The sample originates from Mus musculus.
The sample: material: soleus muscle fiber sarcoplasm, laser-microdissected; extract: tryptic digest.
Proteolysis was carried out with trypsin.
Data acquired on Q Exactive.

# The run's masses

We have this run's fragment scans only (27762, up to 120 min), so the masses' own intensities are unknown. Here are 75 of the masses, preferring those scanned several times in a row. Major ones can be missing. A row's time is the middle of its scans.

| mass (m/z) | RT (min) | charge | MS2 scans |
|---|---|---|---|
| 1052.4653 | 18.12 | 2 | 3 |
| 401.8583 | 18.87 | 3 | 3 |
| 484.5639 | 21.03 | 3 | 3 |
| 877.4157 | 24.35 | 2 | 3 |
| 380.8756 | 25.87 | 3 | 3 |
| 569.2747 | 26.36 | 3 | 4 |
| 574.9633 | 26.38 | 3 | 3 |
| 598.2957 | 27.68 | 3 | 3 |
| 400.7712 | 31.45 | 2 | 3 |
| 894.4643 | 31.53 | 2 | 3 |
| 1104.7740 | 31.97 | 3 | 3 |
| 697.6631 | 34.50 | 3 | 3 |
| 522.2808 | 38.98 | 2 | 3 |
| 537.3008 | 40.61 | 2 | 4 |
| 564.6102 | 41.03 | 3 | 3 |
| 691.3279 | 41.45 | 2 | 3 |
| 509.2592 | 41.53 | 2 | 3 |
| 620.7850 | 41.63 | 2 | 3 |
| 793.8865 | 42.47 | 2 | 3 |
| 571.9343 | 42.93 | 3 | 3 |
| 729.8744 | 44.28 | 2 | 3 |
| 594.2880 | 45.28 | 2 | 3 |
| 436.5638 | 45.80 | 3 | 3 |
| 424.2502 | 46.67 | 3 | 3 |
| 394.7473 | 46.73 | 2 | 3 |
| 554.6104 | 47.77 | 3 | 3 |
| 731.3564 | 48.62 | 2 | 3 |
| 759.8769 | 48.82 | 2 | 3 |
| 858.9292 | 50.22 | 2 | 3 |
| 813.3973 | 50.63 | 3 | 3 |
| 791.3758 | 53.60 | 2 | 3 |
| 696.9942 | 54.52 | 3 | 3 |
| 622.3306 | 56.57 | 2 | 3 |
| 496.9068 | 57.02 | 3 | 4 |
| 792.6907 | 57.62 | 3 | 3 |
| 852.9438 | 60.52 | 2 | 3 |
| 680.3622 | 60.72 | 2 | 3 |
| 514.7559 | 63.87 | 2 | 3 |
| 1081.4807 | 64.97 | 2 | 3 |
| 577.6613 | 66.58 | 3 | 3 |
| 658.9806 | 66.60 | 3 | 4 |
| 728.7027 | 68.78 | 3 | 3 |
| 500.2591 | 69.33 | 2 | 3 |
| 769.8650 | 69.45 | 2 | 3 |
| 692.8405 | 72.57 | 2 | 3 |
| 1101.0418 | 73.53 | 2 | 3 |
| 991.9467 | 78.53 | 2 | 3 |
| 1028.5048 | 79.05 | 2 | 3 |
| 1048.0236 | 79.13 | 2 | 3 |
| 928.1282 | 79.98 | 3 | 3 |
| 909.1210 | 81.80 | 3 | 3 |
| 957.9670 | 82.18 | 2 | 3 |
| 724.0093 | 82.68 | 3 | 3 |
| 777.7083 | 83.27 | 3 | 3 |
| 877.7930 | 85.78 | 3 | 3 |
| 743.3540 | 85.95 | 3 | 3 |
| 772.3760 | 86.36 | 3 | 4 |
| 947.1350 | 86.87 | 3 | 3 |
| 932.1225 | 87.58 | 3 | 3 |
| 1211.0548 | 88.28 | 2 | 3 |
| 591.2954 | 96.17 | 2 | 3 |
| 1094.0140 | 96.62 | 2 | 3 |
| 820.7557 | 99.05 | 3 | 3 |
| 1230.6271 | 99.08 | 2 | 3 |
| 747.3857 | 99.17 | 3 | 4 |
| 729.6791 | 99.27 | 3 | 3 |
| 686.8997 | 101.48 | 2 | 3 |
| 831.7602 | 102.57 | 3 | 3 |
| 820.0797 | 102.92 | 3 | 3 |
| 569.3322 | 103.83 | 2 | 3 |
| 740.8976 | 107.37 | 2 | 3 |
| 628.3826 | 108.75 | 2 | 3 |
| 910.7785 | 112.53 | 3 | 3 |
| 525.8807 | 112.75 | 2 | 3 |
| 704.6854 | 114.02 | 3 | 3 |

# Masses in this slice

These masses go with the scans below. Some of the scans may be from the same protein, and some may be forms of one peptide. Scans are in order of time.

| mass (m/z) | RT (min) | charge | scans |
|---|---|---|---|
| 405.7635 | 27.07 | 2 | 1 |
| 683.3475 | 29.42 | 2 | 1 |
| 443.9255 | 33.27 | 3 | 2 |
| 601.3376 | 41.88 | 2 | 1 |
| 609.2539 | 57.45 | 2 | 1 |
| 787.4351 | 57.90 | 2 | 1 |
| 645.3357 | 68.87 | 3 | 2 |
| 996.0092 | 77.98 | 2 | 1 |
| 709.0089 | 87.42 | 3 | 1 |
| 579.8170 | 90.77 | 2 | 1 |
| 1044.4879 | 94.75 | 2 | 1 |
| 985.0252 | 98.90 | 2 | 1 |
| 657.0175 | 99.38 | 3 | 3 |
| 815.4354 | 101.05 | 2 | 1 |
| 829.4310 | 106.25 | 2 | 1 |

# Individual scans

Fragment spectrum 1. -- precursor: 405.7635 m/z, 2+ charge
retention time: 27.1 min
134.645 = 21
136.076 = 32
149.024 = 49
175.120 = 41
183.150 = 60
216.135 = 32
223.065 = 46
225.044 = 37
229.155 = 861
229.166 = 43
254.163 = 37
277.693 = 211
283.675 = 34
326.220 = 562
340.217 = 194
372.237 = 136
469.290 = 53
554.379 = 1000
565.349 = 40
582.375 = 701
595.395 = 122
Sequence: SKRPIPI (confidence 98%)
Protein: LIM domain-binding protein 3 (Ldb3, Q9JKS4)
Peak annotations: 216.135 is b2+, 229.155 is y2+, 254.163 is internal-RP, 340.217 is b6++, 372.237 is b3+, 469.290 is b4+, 554.379 is a5+, 565.349 is b5-NH3+, 582.375 is b5+, 595.395 is y5+

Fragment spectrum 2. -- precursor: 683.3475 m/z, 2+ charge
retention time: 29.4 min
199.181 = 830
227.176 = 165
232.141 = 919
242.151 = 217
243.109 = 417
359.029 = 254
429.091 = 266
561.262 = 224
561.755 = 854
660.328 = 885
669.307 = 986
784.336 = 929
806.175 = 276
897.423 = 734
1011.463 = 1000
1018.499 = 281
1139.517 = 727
Sequence: LIQNLDANHDGR (confidence 99%)
Protein: Protein S100-A16 (S100a16, Q9D708)
Peak annotations: 199.181 is a2+, 227.176 is b2+, 232.141 is y2+, 242.151 is internal-IQ, 243.109 is internal-QN, 561.262 is y10-H2O++, 561.755 is y10-NH3++, 669.307 is y6+, 784.336 is y7+, 897.423 is y8+, 1011.463 is y9+, 1139.517 is y10+

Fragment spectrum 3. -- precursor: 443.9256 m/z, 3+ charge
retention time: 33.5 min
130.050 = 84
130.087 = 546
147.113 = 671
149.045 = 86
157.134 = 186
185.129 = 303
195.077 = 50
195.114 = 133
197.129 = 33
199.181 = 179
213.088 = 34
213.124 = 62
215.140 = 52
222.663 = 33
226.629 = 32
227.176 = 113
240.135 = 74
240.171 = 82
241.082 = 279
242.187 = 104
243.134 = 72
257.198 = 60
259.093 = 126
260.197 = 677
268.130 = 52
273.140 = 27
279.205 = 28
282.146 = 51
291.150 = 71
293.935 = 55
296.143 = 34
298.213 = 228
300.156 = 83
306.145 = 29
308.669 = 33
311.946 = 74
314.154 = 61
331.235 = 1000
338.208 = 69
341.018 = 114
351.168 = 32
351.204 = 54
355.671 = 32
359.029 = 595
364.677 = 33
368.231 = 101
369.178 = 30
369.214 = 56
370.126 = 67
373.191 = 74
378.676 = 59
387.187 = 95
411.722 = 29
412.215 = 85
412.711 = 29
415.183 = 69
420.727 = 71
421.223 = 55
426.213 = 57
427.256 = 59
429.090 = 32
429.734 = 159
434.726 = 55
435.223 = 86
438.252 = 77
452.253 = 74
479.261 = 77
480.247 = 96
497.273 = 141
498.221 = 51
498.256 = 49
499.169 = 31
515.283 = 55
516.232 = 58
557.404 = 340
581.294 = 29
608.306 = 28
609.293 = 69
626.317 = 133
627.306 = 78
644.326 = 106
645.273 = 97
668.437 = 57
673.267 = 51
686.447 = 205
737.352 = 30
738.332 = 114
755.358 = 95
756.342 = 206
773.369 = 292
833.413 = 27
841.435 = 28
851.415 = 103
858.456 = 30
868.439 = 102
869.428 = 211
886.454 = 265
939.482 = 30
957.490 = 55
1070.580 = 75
Sequence: KKEEEELIALK (confidence 99%)
Protein: Troponin T, slow skeletal muscle (Tnnt1, O88346) (or a close relative)
Peak annotations: 130.087 is y1-NH3+, 147.113 is y1+, 157.134 is internal-IA-CO, 185.129 is internal-IA, 199.181 is internal-LI-CO, 215.140 is internal-EL-CO, 222.663 is y4++, 227.176 is internal-LI, 240.171 is b2-NH3+, 241.082 is internal-EE-H2O, 242.187 is y2-H2O+, 243.134 is internal-EL, 257.198 is b2+, 259.093 is internal-EE, 260.197 is y2+, 279.205 is y5++, 298.213 is internal-LIA, 314.154 is b5-NH3++, 331.235 is y3+, 368.231 is b3-H2O+, 369.214 is b3-NH3+, 378.676 is b6-NH3++, 387.187 is b6++, 427.256 is internal-ELIA, 434.726 is b7-H2O++, 438.252 is parent-NH3+++, 497.273 is b4-H2O+, 498.256 is b4-NH3+, 515.283 is b4+, 516.232 is internal-KEEE, 557.404 is y5+, 626.317 is b5-H2O+, 627.306 is b5-NH3+, 644.326 is b5+, 668.437 is y6-H2O+, 686.447 is y6+, 755.358 is b6-H2O+, 756.342 is b6-NH3+, 773.369 is b6+, 858.456 is a7+, 868.439 is b7-H2O+, 869.428 is b7-NH3+, 886.454 is b7+, 1070.580 is b9+

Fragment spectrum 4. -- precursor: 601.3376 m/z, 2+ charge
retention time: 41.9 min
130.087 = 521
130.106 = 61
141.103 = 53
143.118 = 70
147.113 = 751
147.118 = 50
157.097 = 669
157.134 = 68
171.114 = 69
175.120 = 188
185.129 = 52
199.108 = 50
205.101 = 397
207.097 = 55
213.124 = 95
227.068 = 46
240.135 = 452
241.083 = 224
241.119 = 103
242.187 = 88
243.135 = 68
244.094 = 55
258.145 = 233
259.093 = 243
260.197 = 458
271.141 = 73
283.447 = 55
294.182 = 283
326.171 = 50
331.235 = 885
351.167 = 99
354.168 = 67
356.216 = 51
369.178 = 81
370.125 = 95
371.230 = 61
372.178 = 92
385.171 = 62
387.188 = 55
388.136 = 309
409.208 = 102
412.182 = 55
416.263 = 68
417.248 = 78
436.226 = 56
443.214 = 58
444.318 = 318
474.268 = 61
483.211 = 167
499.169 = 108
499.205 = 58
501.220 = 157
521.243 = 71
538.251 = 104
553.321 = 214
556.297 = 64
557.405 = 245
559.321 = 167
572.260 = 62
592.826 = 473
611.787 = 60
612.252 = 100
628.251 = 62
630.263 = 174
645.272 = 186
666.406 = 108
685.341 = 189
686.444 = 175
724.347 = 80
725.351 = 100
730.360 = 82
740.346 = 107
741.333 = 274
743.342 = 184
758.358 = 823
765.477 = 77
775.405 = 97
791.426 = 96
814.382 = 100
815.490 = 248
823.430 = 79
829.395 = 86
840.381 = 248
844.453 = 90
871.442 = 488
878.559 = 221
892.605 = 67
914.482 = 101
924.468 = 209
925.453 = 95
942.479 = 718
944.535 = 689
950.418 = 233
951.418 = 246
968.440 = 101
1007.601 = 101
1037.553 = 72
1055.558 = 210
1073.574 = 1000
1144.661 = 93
Against scan 3, this peptide measures about 128.09 Da lighter. The peaks in common include scan 3's y1+, y2+, y3+, y5+ and y6+. Shifted by that mass: that scan's b4+ to 387.188 (b3+ here), b6+ to 645.272 (b5+ here), b7+ to 758.358 (b6+ here), b9+ to 942.479 (b8+ here).
Sequence: KEEEELIALK (confidence 99%)
Protein: Troponin T, slow skeletal muscle (Tnnt1, O88346) (or a close relative)
Peak annotations: 130.087 is y1-NH3+, 147.113 is y1+, 157.134 is internal-IA-CO, 185.129 is internal-IA, 240.135 is b2-H2O+, 241.083 is internal-EE-H2O, 241.119 is b2-NH3+, 242.187 is y2-H2O+, 243.135 is internal-EL, 258.145 is b2+, 259.093 is internal-EE, 260.197 is y2+, 331.235 is y3+, 354.168 is internal-EEL-H2O, 356.216 is internal-ELI, 369.178 is b3-H2O+, 370.125 is internal-EEE-H2O, 372.178 is internal-EEL, 387.188 is b3+, 388.136 is internal-EEE, 436.226 is b7++, 444.318 is y4+, 499.205 is b4-NH3+, 501.220 is internal-EEEL, 557.405 is y5+, 592.826 is parent-NH3++, 628.251 is b5-NH3+, 645.272 is b5+, 686.444 is y6+, 730.360 is a6+, 740.346 is b6-H2O+, 741.333 is b6-NH3+, 758.358 is b6+, 815.490 is y7+, 871.442 is b7+, 914.482 is a8+, 924.468 is b8-H2O+, 925.453 is b8-NH3+, 942.479 is b8+, 944.535 is y8+, 1037.553 is b9-H2O+, 1055.558 is b9+, 1073.574 is y9+

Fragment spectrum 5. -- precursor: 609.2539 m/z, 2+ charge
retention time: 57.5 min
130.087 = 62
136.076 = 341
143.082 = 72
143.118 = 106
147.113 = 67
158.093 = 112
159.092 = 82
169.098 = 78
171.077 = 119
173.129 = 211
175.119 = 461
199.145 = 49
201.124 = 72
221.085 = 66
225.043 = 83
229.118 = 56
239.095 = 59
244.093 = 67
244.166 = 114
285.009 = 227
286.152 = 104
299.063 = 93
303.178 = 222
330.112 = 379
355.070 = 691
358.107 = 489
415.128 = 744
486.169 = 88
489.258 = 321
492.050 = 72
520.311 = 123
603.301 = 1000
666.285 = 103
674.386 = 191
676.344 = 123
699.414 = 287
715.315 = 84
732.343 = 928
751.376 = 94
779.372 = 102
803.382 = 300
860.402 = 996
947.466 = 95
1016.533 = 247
Sequence: C(+39.99)DVGAENWQR (confidence 70%); other (confidence 30%)
Protein: Myomesin-1 (Myom1, Q62234), if the peptide is right
Peak annotations: 158.093 is y1-NH3+, 159.092 is imm. W, 175.119 is y1+, 244.093 is internal-EN, 286.152 is y2-NH3+, 303.178 is y2+, 330.112 is a3+, 358.107 is b3+, 415.128 is b4+, 486.169 is b5+, 489.258 is y3+, 603.301 is y4+, 715.315 is y5-NH3+, 732.343 is y5+, 803.382 is y6+, 860.402 is y7+

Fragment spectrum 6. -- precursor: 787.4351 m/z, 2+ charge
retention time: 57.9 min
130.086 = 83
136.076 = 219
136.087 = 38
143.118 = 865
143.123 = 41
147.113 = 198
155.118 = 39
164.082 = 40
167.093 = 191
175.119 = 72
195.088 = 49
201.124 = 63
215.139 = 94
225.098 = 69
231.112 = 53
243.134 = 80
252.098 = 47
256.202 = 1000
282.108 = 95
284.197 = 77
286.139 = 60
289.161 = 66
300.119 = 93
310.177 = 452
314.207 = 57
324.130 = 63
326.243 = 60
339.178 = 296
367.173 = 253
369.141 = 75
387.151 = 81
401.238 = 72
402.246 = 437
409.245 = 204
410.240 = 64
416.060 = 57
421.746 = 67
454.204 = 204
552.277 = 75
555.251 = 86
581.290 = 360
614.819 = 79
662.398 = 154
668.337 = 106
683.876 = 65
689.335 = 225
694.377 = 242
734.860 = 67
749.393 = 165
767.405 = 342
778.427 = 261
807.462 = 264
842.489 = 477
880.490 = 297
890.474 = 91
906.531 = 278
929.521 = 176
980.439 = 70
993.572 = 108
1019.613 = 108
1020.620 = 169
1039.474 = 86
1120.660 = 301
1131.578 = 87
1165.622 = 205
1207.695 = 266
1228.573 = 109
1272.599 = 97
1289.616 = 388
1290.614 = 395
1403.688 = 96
Sequence: ATGHSTLVLIGDVYK (confidence 99%)
Protein: Myomesin-1 (Myom1, Q62234)
Peak annotations: 130.086 is y1-NH3+, 136.076 is imm. Y, 147.113 is y1+, 167.093 is internal-GH-CO, 195.088 is internal-GH, 215.139 is internal-TL, 225.098 is internal-HS, 284.197 is internal-LIG, 286.139 is internal-IGD, 310.177 is y2+, 314.207 is internal-TLV, 326.243 is internal-LVL, 339.178 is a4+, 367.173 is b4+, 401.238 is internal-STLV, 409.245 is y3+, 454.204 is b5+, 555.251 is b6+, 581.290 is y5+, 668.337 is b7+, 694.377 is y6+, 749.393 is b8-H2O+, 767.405 is b8+, 778.427 is parent-H2O++, 807.462 is y7+, 880.490 is b9+, 906.531 is y8+, 993.572 is b10+, 1019.613 is y9+, 1120.660 is y10+, 1165.622 is b12+, 1207.695 is y11+

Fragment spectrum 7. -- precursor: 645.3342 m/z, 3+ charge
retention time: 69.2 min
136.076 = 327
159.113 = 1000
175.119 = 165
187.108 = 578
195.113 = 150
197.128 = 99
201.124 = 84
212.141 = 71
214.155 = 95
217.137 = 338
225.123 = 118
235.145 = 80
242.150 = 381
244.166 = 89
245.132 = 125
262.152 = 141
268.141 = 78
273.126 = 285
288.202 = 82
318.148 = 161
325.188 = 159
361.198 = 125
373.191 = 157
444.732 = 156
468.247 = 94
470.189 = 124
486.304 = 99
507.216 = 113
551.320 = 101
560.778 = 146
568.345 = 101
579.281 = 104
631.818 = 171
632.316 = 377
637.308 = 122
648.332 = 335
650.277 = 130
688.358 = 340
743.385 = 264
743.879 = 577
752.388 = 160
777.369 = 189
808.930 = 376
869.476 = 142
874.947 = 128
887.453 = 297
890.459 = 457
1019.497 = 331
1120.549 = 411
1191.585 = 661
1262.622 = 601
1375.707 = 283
Sequence: SVMLQIAATELEKEESR (confidence 99%)
Protein: Troponin I, fast skeletal muscle (Tnni2, P13412)
Peak annotations: 159.113 is a2+, 175.119 is y1+, 187.108 is b2+, 214.155 is internal-LQ-CO, 217.137 is internal-ML-CO, 242.150 is internal-LQ, 245.132 is internal-ML, 262.152 is y2+, 318.148 is b3+, 373.191 is internal-MLQ, 560.778 is y9++, 631.818 is y11++, 648.332 is y5+, 688.358 is y12++, 743.385 is y13-H2O++, 743.879 is y13-NH3++, 752.388 is y13++, 777.369 is y6+, 808.930 is y14++, 890.459 is y7+, 1019.497 is y8+, 1120.549 is y9+, 1191.585 is y10+, 1262.622 is y11+, 1375.707 is y12+

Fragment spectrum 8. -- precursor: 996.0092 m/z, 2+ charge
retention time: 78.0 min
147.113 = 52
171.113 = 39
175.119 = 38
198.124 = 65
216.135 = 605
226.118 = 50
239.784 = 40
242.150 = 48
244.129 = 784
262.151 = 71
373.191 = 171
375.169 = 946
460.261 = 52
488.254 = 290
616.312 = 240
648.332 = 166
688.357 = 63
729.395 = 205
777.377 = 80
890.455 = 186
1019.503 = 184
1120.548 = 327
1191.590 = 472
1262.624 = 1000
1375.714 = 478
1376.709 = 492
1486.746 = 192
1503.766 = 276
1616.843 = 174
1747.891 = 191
Against scan 7, this peptide measures about 57.02 Da heavier. Recurring here: that scan's y6+, y7+, y8+, y9+, y10+, y11+, y12+ and y12++. Shifted by that mass: that scan's b2+ to 244.129, b3+ to 375.169.
Sequence: (+57.02)-SVMLQIAATELEKEESR (confidence 75%); other (confidence 25%)
Protein: Troponin I, fast skeletal muscle (Tnni2, P13412), if the peptide is right
Peak annotations: 175.119 is y1+, 216.135 is a2+, 226.118 is b2-H2O+, 242.150 is internal-LQ, 244.129 is b2+, 262.151 is y2+, 373.191 is internal-MLQ, 375.169 is b3+, 460.261 is a4+, 488.254 is b4+, 616.312 is b5+, 648.332 is y5+, 688.357 is y12++, 729.395 is b6+, 777.377 is y6+, 890.455 is y7+, 1019.503 is y8+, 1120.548 is y9+, 1191.590 is y10+, 1262.624 is y11+, 1375.714 is y12+, 1376.709 is y12+ M+1, 1486.746 is y13-NH3+, 1503.766 is y13+, 1616.843 is y14+, 1747.891 is y15+

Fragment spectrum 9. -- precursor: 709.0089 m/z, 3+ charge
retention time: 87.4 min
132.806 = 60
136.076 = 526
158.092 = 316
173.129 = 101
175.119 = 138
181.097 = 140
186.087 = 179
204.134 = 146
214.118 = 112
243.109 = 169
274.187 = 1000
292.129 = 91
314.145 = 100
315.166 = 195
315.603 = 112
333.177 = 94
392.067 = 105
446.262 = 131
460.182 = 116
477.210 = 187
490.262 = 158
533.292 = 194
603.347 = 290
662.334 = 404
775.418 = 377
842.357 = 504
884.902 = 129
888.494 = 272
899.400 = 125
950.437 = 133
Sequence: (+57.02)-GAGAYIC(+57.02)GEETALIESIEGK (confidence 65%); other (confidence 35%)
Protein: NADH dehydrogenase [ubiquinone] flavoprotein 1, mitochondrial (Ndufv1, Q91YT0), if the peptide is right
Peak annotations: 136.076 is imm. Y, 158.092 is a2+, 186.087 is b2+, 204.134 is y2+, 243.109 is b3+, 292.129 is internal-GAY, 314.145 is b4+, 315.166 is y3-H2O+, 333.177 is y3+, 446.262 is y4+, 477.210 is b5+, 533.292 is y5+, 662.334 is y6+, 775.418 is y7+, 888.494 is y8+

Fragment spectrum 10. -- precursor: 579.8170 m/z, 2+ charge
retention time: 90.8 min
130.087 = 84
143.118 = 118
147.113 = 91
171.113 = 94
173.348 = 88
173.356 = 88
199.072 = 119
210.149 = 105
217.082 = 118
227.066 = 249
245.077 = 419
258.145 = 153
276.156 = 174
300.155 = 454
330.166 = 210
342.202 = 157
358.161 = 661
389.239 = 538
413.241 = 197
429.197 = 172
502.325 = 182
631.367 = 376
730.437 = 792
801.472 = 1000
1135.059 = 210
Sequence: (+27.99)-SELAVEILEK (confidence 90%)
Protein: Myomesin-1 (Myom1, Q62234)
Peak annotations: 130.087 is y1-NH3+, 143.118 is internal-AV-CO, 147.113 is y1+, 171.113 is internal-AV, 217.082 is a2+, 227.066 is b2-H2O+, 245.077 is b2+, 258.145 is y2-H2O+, 276.156 is y2+, 300.155 is internal-AVE, 330.166 is a3+, 342.202 is internal-VEI, 358.161 is b3+, 389.239 is y3+, 413.241 is internal-ELAV, 429.197 is b4+, 502.325 is y4+, 631.367 is y5+, 730.437 is y6+, 801.472 is y7+

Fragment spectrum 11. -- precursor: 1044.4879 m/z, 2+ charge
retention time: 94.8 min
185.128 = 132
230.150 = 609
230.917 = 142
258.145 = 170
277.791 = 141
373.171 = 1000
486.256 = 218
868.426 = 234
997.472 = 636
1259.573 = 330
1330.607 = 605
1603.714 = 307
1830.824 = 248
Sequence: (+57.02)-TVDLSGQAFDEAFAEFQR (confidence 35%); other (confidence 65%)
Protein: Myomesin-1 (Myom1, Q62234), if the peptide is right
Peak annotations: 230.150 is a2+, 258.145 is b2+, 373.171 is b3+, 486.256 is b4+, 868.426 is y7+, 997.472 is y8+, 1259.573 is y10+, 1330.607 is y11+, 1830.824 is y16+

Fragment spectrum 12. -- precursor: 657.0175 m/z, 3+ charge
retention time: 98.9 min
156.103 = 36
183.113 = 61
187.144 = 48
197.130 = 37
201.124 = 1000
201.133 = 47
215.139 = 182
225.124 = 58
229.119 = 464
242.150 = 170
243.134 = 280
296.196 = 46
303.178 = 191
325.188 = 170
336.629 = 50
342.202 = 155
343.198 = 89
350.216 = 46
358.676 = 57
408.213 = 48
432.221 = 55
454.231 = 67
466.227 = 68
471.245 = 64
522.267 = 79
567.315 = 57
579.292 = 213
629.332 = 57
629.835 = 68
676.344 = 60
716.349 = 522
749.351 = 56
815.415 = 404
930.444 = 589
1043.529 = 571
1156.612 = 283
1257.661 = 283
Sequence: DLLELQTLIDVHFEQR (confidence 99%)
Protein: Troponin T, slow skeletal muscle (Tnnt1, O88346)
Peak annotations: 187.144 is internal-TL-CO, 197.130 is internal-TL-H2O, 201.124 is a2+, 215.139 is internal-TL, 225.124 is internal-LE-H2O, 229.119 is b2+, 242.150 is internal-LQ, 243.134 is internal-LE, 303.178 is y2+, 325.188 is internal-LQT-H2O, 342.202 is b3+, 343.198 is internal-LQT, 358.676 is y5++, 408.213 is y6++, 432.221 is y3+, 471.245 is b4+, 522.267 is y8++, 579.292 is y4+, 629.332 is y10++, 629.835 is y10++ M+1, 716.349 is y5+, 815.415 is y6+, 930.444 is y7+, 1043.529 is y8+, 1156.612 is y9+, 1257.661 is y10+

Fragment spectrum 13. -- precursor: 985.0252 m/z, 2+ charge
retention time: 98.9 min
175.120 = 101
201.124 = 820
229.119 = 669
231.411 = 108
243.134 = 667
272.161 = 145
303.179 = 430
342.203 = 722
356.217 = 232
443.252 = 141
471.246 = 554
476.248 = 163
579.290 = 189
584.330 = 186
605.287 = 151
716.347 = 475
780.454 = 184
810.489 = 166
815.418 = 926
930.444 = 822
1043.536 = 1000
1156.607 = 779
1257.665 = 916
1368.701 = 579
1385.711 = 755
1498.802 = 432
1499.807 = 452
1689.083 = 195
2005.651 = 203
Same neutral mass as scan 12, in a different charge state and at about the same time. Recurring here: scan 12's y2+, y4+, y5+, y6+, y7+, y8+, y9+ and y10+.
Sequence: DLLELQTLIDVHFEQR (confidence 99%)
Protein: Troponin T, slow skeletal muscle (Tnnt1, O88346)
Peak annotations: 175.120 is y1+, 201.124 is a2+, 229.119 is b2+, 243.134 is internal-LE, 303.179 is y2+, 342.203 is b3+, 356.217 is internal-LLE, 443.252 is a4+, 471.246 is b4+, 579.290 is y4+, 584.330 is b5+, 716.347 is y5+, 815.418 is y6+, 930.444 is y7+, 1043.536 is y8+, 1156.607 is y9+, 1257.665 is y10+, 1368.701 is y11-NH3+, 1385.711 is y11+, 1498.802 is y12+, 1499.807 is y12+ M+1

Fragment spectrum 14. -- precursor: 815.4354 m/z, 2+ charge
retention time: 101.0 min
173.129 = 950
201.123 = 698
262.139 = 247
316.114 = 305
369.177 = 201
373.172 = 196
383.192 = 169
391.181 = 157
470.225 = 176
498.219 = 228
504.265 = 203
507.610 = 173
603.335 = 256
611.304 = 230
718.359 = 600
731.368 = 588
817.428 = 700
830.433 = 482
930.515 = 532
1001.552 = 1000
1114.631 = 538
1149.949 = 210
Sequence: SLADELALVDVLEDK (confidence 99%)
Protein: L-lactate dehydrogenase B chain (Ldhb, P16125)
Peak annotations: 173.129 is a2+, 201.123 is b2+, 262.139 is y2+, 316.114 is internal-ADE, 369.177 is b4-H2O+, 373.172 is y3-H2O+, 391.181 is y3+, 498.219 is b5-H2O+, 504.265 is y4+, 603.335 is y5+, 611.304 is b6-H2O+, 718.359 is y6+, 817.428 is y7+, 930.515 is y8+, 1001.552 is y9+, 1114.631 is y10+

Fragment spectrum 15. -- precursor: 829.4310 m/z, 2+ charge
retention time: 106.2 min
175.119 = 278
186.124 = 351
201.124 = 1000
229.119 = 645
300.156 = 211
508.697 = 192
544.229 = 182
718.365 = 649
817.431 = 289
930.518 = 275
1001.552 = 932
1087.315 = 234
Against scan 14, this peptide measures about 27.99 Da heavier. Recurring here: scan 14's y6+, y7+, y8+ and y9+. Shifted by that mass: scan 14's b2+ to 229.119.
Sequence: (+27.99)-SLADELALVDVLEDK (confidence 80%); S(+27.99)LADELALVDVLEDK (confidence 5%); other (confidence 15%)
These differ only in where the modification sits.
Protein: L-lactate dehydrogenase B chain (Ldhb, P16125)
Peak annotations (first sequence): 201.124 is a2+, 229.119 is b2+, 300.156 is b3+, 544.229 is b5+, 718.365 is y6+, 817.431 is y7+, 930.518 is y8+, 1001.552 is y9+

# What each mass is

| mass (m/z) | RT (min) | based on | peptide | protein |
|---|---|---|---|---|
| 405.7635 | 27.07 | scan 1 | SKRPIPI | Ldb3 |
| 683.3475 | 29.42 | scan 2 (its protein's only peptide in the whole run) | LIQNLDANHDGR | S100a16 (rests on one peptide) |
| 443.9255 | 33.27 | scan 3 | KKEEEELIALK | Tnnt1 (or a close relative) |
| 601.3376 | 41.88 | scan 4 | KEEEELIALK | Tnnt1 (or a close relative) |
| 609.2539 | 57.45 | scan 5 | C(+39.99)DVGAENWQR (uncertain) | Myom1, if the peptide is right |
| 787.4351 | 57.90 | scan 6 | ATGHSTLVLIGDVYK | Myom1 |
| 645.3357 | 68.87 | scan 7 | SVMLQIAATELEKEESR | Tnni2 |
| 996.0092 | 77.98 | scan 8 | (+57.02)-SVMLQIAATELEKEESR (uncertain) | Tnni2, if the peptide is right |
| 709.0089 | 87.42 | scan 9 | (+57.02)-GAGAYIC(+57.02)GEETALIESIEGK (uncertain) | Ndufv1, if the peptide is right |
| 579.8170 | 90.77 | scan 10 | (+27.99)-SELAVEILEK | Myom1 |
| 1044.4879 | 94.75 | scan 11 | (+57.02)-TVDLSGQAFDEAFAEFQR (only a guess) | Myom1, if the peptide is right |
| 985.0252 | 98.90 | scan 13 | DLLELQTLIDVHFEQR | Tnnt1 |
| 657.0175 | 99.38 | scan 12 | DLLELQTLIDVHFEQR | Tnnt1 |
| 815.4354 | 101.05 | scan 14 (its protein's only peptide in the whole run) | SLADELALVDVLEDK | Ldhb (rests on one peptide) |
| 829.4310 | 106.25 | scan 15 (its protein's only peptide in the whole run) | (+27.99)-SLADELALVDVLEDK (site uncertain) | Ldhb (rests on one peptide) |

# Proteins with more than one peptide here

- Scans 3, 4, 12 and 13: 3 peptides of Troponin T, slow skeletal muscle (Tnnt1, O88346). These scans cover residues 74-100 of its 262 residues. 2 of the peptides could also come from a close relative.
- Scans 6 and 10: 2 peptides of Myomesin-1 (Myom1, Q62234). These scans cover residues 1230-1239 and 1307-1321 of its 1667 residues. Scans 5 and 11 may belong here too.